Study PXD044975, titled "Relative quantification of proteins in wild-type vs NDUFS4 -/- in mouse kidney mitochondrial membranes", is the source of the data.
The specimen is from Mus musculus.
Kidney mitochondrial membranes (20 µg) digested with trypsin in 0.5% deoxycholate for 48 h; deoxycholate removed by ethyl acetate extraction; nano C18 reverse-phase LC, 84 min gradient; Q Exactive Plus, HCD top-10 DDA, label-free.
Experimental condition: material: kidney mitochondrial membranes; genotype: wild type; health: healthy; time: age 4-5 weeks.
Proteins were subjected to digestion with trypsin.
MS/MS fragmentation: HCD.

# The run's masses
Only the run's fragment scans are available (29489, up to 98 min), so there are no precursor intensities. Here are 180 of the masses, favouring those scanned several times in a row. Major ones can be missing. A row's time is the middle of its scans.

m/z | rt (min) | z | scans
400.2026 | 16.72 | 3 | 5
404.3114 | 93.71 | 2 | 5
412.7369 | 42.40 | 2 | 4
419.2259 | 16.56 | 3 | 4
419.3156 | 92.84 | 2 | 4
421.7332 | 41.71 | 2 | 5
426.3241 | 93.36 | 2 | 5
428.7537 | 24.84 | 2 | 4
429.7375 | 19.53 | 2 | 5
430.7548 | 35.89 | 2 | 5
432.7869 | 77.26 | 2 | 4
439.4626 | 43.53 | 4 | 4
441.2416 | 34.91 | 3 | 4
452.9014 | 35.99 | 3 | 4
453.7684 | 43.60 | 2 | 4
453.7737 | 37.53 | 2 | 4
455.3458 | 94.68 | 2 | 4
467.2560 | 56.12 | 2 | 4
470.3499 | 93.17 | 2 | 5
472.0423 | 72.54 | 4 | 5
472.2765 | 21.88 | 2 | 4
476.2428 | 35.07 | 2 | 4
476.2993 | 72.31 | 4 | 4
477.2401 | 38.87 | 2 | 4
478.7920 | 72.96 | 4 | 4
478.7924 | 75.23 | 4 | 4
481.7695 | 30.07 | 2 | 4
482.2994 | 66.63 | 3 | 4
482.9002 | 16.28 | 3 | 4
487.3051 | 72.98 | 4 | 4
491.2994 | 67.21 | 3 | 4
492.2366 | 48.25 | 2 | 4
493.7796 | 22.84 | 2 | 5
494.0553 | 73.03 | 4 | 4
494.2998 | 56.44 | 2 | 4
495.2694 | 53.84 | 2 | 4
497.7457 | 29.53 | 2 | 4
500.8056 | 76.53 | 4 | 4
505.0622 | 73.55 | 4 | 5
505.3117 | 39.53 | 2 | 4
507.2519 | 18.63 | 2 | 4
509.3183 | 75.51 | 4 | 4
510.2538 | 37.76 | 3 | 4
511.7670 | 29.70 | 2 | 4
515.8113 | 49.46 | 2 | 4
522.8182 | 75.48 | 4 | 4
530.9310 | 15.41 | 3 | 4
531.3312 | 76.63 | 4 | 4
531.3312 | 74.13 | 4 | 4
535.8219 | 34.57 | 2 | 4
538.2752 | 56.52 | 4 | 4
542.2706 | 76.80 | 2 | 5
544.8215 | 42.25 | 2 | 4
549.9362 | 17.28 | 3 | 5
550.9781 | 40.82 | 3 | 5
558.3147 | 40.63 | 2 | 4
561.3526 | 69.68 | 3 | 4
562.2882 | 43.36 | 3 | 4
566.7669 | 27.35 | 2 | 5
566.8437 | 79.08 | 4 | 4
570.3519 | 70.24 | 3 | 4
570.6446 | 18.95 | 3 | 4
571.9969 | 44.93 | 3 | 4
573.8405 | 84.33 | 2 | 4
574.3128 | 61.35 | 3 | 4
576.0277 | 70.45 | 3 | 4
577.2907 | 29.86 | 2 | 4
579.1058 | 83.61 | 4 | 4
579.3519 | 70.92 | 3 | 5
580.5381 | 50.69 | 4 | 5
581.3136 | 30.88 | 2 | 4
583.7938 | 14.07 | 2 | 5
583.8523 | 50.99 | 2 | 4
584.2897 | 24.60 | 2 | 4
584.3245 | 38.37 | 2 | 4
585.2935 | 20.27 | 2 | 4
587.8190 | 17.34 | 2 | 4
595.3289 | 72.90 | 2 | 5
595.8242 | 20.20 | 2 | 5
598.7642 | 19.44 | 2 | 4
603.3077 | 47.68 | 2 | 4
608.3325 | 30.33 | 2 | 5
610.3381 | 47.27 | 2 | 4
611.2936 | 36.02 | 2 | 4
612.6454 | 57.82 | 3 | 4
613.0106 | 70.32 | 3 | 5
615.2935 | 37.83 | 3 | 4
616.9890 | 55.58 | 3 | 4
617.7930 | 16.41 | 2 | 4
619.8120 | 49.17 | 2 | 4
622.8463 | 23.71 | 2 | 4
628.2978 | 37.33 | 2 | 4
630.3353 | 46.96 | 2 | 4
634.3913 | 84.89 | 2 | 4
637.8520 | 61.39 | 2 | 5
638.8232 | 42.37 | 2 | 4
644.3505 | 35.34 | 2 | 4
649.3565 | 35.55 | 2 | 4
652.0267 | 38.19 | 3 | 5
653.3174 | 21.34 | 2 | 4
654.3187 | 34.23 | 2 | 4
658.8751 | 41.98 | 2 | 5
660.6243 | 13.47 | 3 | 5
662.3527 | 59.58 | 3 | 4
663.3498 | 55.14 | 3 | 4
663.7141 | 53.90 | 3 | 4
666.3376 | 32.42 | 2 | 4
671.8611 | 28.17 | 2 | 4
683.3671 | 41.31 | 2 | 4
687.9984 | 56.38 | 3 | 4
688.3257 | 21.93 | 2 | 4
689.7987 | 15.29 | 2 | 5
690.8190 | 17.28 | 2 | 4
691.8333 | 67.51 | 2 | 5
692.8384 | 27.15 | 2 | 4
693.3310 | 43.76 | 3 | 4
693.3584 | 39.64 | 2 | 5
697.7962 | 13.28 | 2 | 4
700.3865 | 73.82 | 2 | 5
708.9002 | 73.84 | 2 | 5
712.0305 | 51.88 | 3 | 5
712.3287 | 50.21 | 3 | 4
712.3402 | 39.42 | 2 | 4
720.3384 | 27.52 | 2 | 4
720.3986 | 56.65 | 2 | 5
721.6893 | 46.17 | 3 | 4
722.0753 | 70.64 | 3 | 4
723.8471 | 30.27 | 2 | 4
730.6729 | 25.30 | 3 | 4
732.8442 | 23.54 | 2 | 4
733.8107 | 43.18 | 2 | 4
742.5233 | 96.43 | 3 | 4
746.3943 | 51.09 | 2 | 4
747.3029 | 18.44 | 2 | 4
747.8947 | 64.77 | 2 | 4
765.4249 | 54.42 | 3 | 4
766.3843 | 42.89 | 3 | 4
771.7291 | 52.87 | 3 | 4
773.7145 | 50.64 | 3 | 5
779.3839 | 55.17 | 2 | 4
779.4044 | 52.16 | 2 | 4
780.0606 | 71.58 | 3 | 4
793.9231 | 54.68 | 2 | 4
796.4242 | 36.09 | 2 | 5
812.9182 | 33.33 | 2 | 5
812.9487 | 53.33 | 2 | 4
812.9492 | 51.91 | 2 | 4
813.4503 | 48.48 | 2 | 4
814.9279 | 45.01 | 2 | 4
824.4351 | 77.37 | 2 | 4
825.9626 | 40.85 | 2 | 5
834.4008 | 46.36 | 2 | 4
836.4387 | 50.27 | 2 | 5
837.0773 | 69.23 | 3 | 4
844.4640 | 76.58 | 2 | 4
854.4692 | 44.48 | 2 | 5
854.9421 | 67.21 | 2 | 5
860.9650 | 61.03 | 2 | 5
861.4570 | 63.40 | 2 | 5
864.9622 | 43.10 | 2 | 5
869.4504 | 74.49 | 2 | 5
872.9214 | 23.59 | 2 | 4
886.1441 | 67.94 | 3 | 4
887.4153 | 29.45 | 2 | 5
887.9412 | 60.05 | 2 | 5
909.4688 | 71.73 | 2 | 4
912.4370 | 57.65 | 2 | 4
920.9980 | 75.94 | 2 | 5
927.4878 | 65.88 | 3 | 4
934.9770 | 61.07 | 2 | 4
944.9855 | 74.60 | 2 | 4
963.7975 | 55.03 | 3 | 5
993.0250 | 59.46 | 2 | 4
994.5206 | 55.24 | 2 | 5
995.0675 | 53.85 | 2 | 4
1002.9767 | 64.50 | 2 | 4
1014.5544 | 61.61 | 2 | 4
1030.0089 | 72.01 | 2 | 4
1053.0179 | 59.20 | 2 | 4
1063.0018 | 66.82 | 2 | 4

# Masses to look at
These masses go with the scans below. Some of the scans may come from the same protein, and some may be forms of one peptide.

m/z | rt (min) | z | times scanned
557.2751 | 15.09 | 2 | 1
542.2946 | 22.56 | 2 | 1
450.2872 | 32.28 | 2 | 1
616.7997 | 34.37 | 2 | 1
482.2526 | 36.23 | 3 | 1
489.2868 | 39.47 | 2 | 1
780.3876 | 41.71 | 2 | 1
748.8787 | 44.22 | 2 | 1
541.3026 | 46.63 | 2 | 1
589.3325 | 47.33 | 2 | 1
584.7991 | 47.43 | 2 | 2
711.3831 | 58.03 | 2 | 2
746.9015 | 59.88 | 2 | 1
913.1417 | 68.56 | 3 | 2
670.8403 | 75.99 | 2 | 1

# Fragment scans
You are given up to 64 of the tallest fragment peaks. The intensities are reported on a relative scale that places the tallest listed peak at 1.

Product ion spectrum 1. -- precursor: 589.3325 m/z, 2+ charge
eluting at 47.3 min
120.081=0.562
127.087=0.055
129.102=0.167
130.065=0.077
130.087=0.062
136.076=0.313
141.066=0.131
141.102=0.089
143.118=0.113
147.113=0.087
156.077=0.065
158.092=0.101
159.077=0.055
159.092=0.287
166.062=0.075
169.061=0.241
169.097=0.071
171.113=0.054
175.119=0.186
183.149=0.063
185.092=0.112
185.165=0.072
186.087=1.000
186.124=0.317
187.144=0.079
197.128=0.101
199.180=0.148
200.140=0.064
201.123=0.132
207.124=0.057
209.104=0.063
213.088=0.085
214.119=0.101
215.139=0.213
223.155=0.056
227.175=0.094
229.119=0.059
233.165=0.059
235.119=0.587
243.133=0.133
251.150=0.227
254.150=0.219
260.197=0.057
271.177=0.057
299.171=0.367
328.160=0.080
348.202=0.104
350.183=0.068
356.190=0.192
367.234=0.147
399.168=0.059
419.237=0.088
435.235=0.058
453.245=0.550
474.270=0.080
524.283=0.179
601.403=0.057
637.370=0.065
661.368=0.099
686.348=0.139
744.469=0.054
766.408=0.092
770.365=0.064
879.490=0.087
Ion assignments: {"y3": 356.19, "y4": 453.25, "y5": 524.28, "y6": 637.37, "y7": 766.41, "y8": 879.49, "b2": 186.09, "b3": 299.17, "y2-H2O": 201.12, "y4-H2O": 435.24, "b2-NH3": 169.06, "a2": 158.09, "a3": 271.18, "int(PHL)": 348.20, "int(IAPH)": 419.24}
Ranking:
- ANLLEIAPHLS	0.99

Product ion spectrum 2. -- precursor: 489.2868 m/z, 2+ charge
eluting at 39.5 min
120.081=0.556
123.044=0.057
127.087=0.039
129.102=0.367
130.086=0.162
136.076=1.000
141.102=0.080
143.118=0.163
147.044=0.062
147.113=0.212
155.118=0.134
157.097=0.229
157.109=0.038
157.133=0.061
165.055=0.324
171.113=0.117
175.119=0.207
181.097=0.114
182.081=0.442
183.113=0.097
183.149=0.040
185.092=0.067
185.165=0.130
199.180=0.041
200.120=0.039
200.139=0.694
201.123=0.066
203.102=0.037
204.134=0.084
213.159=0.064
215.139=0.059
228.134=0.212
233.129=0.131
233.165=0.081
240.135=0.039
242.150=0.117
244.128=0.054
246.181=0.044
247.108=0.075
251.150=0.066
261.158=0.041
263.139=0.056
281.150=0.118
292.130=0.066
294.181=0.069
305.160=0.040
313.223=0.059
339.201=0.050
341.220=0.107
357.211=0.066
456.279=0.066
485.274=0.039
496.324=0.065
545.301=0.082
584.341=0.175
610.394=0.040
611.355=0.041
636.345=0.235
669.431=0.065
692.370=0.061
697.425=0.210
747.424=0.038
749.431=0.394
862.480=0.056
Ion assignments: {"y1": 182.08, "y2": 281.15, "b2": 244.13, "b3": 357.21, "b4": 456.28, "b6": 584.34, "b7": 697.43, "y2-H2O": 263.14, "b3-H2O": 339.20, "a7": 669.43, "int(VGA)": 228.13, "int(GAI)": 242.15, "int(LVGA)": 341.22, "Y immonium": 136.08}
Ranking:
- DKLVGAIVY	0.99

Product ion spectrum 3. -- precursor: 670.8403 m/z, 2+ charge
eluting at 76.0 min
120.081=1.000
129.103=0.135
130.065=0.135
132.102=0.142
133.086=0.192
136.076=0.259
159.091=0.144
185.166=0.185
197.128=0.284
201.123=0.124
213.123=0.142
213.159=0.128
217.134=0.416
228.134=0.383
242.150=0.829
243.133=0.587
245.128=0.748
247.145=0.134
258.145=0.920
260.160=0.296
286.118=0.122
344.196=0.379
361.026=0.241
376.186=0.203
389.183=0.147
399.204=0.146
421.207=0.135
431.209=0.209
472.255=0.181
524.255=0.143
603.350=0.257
Ion assignments: {"y1": 132.10, "y2": 260.16, "y5": 603.35, "b3": 258.15, "b4": 389.18, "y2-H2O": 242.15, "y2-NH3": 243.13, "int(PF-CO)": 217.13, "int(VQ)": 228.13, "int(PF)": 245.13, "int(FV)": 247.15, "int(PFV)": 344.20, "int(WPF)": 431.21, "int(PFVQ)": 472.26, "F immonium": 120.08, "Y immonium": 136.08, "W immonium": 159.09}
Ranking:
- SGLMYWPFVQL	0.99

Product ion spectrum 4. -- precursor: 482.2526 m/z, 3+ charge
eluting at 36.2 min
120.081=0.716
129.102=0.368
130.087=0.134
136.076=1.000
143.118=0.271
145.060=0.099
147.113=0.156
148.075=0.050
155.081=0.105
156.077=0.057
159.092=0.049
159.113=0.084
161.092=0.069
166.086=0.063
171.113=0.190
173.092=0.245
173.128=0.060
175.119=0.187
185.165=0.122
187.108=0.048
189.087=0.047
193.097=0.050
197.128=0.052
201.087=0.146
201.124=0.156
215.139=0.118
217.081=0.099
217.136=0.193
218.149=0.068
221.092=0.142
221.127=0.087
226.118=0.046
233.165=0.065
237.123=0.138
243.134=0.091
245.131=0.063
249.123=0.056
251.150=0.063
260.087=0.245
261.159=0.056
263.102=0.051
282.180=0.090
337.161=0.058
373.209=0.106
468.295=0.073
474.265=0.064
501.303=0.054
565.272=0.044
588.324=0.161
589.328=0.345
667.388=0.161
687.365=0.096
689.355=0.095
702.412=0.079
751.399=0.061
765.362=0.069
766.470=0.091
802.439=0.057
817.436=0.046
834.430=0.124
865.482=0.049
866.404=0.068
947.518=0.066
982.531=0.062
Ion assignments: {"y1": 147.11, "y2": 218.15, "y4": 468.30, "y6": 667.39, "y9": 982.53, "b2": 221.09, "y1-H2O": 129.10, "y1-NH3": 130.09, "y2-NH3": 201.12, "a2": 193.10, "int(AQH)": 337.16, "Y immonium": 136.08}
Ranking:
- YGLESEVAQHLAK	0.98

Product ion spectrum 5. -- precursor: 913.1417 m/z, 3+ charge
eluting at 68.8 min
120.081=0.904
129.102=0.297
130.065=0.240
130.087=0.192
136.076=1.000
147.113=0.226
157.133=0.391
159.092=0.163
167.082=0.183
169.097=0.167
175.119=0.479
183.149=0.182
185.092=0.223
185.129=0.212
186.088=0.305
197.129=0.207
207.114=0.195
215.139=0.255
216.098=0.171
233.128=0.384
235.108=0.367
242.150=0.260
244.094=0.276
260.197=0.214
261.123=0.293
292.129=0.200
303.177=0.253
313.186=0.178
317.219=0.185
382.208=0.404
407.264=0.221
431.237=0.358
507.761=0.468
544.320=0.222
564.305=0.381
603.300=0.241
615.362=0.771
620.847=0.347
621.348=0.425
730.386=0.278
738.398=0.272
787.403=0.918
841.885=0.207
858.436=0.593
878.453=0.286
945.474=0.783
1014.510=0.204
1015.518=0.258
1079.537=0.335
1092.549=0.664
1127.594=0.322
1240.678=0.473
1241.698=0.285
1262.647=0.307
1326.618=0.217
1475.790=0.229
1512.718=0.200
Ion assignments: none
Ranking: none found

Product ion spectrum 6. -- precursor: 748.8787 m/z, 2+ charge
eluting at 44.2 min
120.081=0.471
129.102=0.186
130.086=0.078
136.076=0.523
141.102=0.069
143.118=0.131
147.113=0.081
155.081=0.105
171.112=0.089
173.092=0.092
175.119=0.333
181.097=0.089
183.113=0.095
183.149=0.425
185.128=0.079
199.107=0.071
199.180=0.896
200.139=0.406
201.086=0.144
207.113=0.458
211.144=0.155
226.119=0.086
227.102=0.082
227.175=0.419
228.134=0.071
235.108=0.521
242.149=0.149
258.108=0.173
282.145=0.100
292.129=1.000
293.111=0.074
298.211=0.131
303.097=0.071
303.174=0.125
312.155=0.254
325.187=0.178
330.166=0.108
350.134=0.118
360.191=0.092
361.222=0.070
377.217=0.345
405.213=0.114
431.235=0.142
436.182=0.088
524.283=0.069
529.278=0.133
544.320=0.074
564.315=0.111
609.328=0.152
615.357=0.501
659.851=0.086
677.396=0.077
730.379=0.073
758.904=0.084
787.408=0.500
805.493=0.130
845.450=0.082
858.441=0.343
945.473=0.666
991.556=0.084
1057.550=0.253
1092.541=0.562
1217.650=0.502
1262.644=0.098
Ion assignments: {"y1": 175.12, "y2": 303.17, "y3": 431.24, "y4": 544.32, "y5": 615.36, "y6": 730.38, "y7": 787.41, "y8": 858.44, "y9": 945.47, "y10": 1092.54, "y12": 1262.64, "b2": 235.11, "b3": 292.13, "b4": 405.21, "a2": 207.11, "a4": 377.22, "int(GL-CO)": 143.12, "int(GL)": 171.11, "int(AL)": 185.13, "int(LQ)": 242.15, "F immonium": 120.08, "Y immonium": 136.08}
Ranking:
- YAGLFSAGDALQQR	0.99

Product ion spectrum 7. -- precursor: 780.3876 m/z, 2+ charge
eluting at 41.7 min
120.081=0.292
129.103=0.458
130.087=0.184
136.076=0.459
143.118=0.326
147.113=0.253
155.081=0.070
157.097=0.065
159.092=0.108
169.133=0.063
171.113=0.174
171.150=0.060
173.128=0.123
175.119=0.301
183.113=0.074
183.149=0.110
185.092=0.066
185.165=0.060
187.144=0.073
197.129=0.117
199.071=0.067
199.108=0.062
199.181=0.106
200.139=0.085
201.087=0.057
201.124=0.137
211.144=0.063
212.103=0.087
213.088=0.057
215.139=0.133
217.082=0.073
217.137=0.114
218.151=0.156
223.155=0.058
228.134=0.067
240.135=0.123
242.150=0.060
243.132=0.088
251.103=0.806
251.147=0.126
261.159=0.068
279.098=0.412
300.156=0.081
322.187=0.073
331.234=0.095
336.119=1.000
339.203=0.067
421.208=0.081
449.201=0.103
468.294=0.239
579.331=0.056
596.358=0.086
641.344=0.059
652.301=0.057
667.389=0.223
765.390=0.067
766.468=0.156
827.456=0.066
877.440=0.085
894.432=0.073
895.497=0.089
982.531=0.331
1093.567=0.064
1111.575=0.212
Compared with scan 4, this peptide measures about 115.02 Da heavier. The peaks in common include scan 4's y1, y2, y4, y6 and y9. Shifted by that mass: scan 4's b2 to 336.12 (b3 here).
Ion assignments: {"y1": 147.11, "y2": 218.15, "y3": 331.23, "y4": 468.29, "y6": 667.39, "y8": 895.50, "y9": 982.53, "y10": 1111.58, "y12^2": 641.34, "b2": 279.10, "b3": 336.12, "b4": 449.20, "y1-H2O": 129.10, "y1-NH3": 130.09, "y2-H2O": 200.14, "y2-NH3": 201.12, "y5-NH3": 579.33, "y10-H2O": 1093.57, "a2": 251.10, "a4": 421.21, "int(GL-CO)": 143.12, "int(GL)": 171.11, "int(ES-H2O)": 199.07, "int(LE-CO)": 215.14, "int(ES)": 217.08, "int(LE)": 243.13, "int(GLE)": 300.16, "int(HLA)": 322.19, "Y immonium": 136.08}
Ranking:
- DYGLESEVAQHLAK	0.99

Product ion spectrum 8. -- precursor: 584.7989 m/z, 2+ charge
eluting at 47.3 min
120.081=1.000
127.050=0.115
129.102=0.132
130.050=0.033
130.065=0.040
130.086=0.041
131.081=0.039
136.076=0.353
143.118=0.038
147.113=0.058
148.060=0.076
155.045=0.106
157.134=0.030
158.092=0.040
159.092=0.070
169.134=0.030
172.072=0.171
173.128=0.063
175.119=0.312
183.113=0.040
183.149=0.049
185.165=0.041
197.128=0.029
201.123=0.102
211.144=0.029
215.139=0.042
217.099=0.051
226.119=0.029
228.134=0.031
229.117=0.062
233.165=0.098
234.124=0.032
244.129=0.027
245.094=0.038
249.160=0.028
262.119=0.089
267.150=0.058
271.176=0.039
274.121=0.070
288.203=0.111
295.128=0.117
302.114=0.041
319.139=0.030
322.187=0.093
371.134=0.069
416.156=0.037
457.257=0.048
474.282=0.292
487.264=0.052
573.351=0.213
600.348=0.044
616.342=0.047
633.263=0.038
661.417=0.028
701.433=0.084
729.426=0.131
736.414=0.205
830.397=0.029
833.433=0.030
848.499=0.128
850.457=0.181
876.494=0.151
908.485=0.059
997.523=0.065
Ion assignments: {"y1": 175.12, "y2": 288.20, "y3": 474.28, "y4": 573.35, "y5": 736.41, "y6": 850.46, "y7": 997.52, "b2": 172.07, "b3": 319.14, "y1-NH3": 158.09, "y2-NH3": 271.18, "y3-NH3": 457.26, "y6-NH3": 833.43, "b2-NH3": 155.05, "b3-NH3": 302.11, "b4-NH3": 416.16, "int(NF-CO)": 234.12, "int(NF)": 262.12, "F immonium": 120.08, "Y immonium": 136.08, "W immonium": 159.09}
Ranking:
- GNFNYVWLR	0.99

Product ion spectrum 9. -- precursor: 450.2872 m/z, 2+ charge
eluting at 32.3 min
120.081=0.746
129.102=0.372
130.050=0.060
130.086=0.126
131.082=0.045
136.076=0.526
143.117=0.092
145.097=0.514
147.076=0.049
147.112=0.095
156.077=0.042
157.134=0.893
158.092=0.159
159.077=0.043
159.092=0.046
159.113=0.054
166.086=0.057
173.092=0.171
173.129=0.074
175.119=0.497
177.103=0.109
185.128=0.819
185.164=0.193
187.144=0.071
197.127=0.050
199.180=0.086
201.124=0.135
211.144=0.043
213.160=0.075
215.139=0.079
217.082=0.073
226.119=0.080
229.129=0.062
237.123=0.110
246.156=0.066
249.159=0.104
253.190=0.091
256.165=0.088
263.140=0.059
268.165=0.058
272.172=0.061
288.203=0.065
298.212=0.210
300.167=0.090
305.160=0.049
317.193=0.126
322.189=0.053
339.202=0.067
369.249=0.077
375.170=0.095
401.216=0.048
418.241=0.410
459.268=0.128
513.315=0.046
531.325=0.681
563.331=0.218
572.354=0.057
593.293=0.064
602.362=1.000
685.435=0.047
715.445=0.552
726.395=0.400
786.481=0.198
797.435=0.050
Ion assignments: {"y1": 175.12, "y2": 246.16, "y3": 317.19, "y4": 418.24, "y5": 531.33, "y6": 602.36, "y7": 715.45, "y8": 786.48, "b2": 185.13, "b3": 298.21, "b4": 369.25, "y1-NH3": 158.09, "y2-NH3": 229.13, "y3-NH3": 300.17, "y4-NH3": 401.22, "y5-H2O": 513.32, "a2": 157.13, "int(TA-CO)": 145.10, "int(TA)": 173.09, "int(LT-CO)": 187.14, "int(LT-H2O)": 197.13, "int(LT)": 215.14, "int(AIA)": 256.17}
Ranking:
- LAIALTAAR	0.99

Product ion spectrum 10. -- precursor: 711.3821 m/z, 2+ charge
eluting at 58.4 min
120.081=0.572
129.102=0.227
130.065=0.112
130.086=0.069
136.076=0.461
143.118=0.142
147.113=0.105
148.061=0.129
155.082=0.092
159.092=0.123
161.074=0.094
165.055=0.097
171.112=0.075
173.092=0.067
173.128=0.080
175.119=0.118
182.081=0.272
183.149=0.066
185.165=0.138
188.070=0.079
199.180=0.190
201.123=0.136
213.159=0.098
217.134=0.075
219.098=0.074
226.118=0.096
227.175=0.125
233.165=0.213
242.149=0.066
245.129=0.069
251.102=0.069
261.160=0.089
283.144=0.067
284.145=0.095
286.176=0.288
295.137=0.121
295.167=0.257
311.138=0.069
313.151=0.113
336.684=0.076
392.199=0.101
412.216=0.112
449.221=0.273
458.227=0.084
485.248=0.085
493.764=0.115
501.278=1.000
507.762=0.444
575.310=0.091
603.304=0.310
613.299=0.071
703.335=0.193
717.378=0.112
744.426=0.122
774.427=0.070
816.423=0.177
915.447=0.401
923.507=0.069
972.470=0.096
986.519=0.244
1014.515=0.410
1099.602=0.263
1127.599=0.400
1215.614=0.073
Ion assignments: {"y1": 182.08, "y2": 295.17, "b4": 603.30, "b7": 915.45, "b7^2": 458.23, "b8": 1014.52, "b8^2": 507.76, "b9": 1127.60, "b6-H2O^2": 392.20, "b7-H2O^2": 449.22, "a4": 575.31, "a8": 986.52, "a9": 1099.60, "int(PTN)": 313.15, "int(PTNV)": 412.22, "Y immonium": 136.08, "W immonium": 159.09}
Ranking:
- RYPWPTNVLLY	0.99

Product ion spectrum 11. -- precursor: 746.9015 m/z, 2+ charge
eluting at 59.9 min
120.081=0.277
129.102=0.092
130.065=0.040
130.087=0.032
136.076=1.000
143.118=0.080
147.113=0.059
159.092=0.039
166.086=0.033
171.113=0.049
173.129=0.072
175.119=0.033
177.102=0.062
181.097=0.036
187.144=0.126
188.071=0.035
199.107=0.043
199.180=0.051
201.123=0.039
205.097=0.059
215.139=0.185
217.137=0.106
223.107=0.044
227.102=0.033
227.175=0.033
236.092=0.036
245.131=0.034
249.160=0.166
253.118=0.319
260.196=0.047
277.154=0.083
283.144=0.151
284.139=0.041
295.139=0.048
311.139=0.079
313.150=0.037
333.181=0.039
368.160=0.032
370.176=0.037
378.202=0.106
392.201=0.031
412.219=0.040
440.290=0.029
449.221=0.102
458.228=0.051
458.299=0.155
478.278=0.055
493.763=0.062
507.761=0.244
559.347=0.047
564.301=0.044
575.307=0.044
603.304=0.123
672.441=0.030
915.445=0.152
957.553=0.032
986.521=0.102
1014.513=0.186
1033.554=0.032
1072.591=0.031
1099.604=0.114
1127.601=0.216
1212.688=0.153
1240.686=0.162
Compared with scan 10, the neutral mass is about 71.04 Da heavier. Recurring here: scan 10's b4, b7, b7^2, b8, b8^2 and b9. Moved by the same mass: that scan's y1 to 253.12 (y2 here).
Ion assignments: {"y2": 253.12, "b4": 603.30, "b7": 915.45, "b7^2": 458.23, "b8": 1014.51, "b8^2": 507.76, "b9": 1127.60, "b9^2": 564.30, "b10": 1240.69, "b6-H2O^2": 392.20, "b7-H2O^2": 449.22, "a4": 575.31, "a8": 986.52, "a9": 1099.60, "a10": 1212.69, "int(PT-CO)": 171.11, "int(PT-H2O)": 181.10, "int(PT)": 199.11, "int(LL-CO)": 199.18, "int(LL)": 227.18, "int(LY-CO)": 249.16, "int(LY)": 277.15, "int(PW)": 284.14, "int(PTN-H2O)": 295.14, "int(PTN)": 313.15, "int(PTNV)": 412.22, "int(NVLL)": 440.29, "Y immonium": 136.08, "W immonium": 159.09}
Ranking:
- RYPWPTNVLLYA	0.65

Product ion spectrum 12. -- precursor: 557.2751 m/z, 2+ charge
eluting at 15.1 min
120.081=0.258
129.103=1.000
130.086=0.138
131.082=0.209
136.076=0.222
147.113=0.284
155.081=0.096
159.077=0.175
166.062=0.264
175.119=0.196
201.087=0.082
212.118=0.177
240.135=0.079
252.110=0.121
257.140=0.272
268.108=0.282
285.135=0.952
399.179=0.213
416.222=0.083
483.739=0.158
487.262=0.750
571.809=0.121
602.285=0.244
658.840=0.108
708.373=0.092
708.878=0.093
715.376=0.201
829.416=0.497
Ion assignments: {"y1": 175.12, "y4": 416.22, "y5": 487.26, "y6": 602.29, "y7": 715.38, "y8": 829.42, "y9^2": 483.74, "b2": 285.14, "b3": 399.18, "a2": 257.14, "int(GP)": 155.08, "int(HN)": 252.11, "F immonium": 120.08}
Ranking:
- FHNLN(deam)AGPSR	0.99

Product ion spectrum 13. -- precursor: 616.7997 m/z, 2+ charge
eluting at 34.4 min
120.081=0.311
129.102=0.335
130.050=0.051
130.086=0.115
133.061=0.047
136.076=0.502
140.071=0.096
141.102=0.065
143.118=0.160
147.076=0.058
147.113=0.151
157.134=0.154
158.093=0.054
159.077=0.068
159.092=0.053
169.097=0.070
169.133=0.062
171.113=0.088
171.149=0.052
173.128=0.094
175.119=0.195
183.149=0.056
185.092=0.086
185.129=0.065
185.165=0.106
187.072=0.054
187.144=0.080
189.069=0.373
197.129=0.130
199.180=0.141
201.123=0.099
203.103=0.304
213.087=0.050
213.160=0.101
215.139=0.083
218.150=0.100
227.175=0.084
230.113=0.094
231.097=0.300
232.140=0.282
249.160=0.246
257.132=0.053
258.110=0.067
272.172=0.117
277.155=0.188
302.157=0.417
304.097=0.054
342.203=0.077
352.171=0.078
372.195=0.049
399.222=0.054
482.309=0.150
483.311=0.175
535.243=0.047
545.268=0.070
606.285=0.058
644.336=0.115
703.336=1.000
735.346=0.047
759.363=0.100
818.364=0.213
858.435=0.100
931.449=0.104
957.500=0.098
Ion assignments: {"y1": 175.12, "y2": 232.14, "y5": 535.24, "y6": 606.29, "y7": 703.34, "y7^2": 352.17, "y8": 818.36, "y9": 931.45, "b2": 189.07, "b3": 302.16, "y1-NH3": 158.09, "int(LLD)": 342.20, "int(GLLD)": 399.22}
Ranking:
- MGLLDPATSDGR	0.99

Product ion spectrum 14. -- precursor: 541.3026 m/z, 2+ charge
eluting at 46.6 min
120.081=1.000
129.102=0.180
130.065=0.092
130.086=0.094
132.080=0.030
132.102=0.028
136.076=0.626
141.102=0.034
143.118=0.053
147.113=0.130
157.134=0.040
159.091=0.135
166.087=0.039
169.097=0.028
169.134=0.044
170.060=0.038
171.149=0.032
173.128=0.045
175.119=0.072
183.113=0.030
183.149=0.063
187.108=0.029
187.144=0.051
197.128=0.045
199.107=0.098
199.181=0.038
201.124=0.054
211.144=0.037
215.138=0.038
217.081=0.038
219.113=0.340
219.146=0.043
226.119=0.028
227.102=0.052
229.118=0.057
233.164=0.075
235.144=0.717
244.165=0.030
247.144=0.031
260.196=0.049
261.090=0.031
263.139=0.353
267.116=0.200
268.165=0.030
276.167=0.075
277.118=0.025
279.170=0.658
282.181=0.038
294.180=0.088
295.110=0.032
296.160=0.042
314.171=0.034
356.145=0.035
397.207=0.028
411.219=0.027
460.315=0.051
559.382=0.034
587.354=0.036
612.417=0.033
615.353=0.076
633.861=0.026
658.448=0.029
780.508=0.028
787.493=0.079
Ion assignments: {"y1": 147.11, "y2": 260.20, "y4": 460.32, "y5": 559.38, "y6": 658.45, "y7": 787.49, "b2": 295.11, "y1-H2O": 129.10, "y1-NH3": 130.09, "a2": 267.12, "Y immonium": 136.08}
Ranking:
- YMEVVSLLK	0.90

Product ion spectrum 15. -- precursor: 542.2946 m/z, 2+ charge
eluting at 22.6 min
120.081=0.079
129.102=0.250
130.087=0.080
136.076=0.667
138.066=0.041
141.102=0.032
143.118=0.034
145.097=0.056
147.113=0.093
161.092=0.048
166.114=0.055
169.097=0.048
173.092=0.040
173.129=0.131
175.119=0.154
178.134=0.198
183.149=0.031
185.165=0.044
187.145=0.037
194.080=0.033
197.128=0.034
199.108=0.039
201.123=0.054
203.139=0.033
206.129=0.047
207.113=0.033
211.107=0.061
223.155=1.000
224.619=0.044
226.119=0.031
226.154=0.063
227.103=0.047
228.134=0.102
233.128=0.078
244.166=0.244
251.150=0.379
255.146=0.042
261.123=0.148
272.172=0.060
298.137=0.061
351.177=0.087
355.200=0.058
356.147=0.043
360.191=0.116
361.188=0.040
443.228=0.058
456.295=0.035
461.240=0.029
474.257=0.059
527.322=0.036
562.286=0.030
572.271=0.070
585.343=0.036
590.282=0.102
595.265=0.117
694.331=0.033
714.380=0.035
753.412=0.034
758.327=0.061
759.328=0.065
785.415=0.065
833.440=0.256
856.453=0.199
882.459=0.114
Ion assignments: {"y1": 175.12, "y2": 272.17, "y4": 456.30, "y5": 585.34, "y6": 714.38, "y7": 785.42, "y8": 856.45, "b2": 228.13, "y2-NH3": 255.15, "b2-NH3": 211.11}
Ranking:
- VQAAEEALPR	0.90

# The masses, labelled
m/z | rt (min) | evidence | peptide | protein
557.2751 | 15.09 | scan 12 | FHNLN(deam)AGPSR | Gpd2
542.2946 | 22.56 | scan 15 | VQAAEEALPR | Gpd2
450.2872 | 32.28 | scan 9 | LAIALTAAR | Gpd2
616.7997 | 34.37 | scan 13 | MGLLDPATSDGR | Gpd2
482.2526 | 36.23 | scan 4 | YGLESEVAQHLAK | Gpd2
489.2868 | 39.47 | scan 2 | DKLVGAIVY | Gpd2
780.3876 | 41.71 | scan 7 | DYGLESEVAQHLAK | Gpd2
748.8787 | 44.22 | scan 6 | YAGLFSAGDALQQR | Mpv17l
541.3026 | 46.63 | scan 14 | YMEVVSLLK | Gpd2
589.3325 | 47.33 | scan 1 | ANLLEIAPHLS | Gpd2
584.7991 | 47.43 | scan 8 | GNFNYVWLR | Mpv17l
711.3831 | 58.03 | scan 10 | RYPWPTNVLLY | Mpv17l
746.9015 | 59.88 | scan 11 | RYPWPTNVLLYA (uncertain) | Mpv17l, if the peptide is right
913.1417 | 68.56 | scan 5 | unknown | -
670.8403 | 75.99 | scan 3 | SGLMYWPFVQL | Mpv17l

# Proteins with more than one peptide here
- Scans 1, 2, 4, 7, 9, 12, 13, 14 and 15: 9 peptides of Glycerol-3-phosphate dehydrogenase, mitochondrial (Gpd2, Q64521). These scans cover residues 145-155, 210-218, 230-238, 246-254, 328-339, 454-463, 486-499 and 563-572 of its 727 residues.
- Scans 3, 6, 8 and 10: 4 peptides of Mpv17-like protein (Mpv17l, Q99MS3). These scans cover residues 14-37, 60-68 and 128-138 of its 194 residues. Scan 11 may belong here too.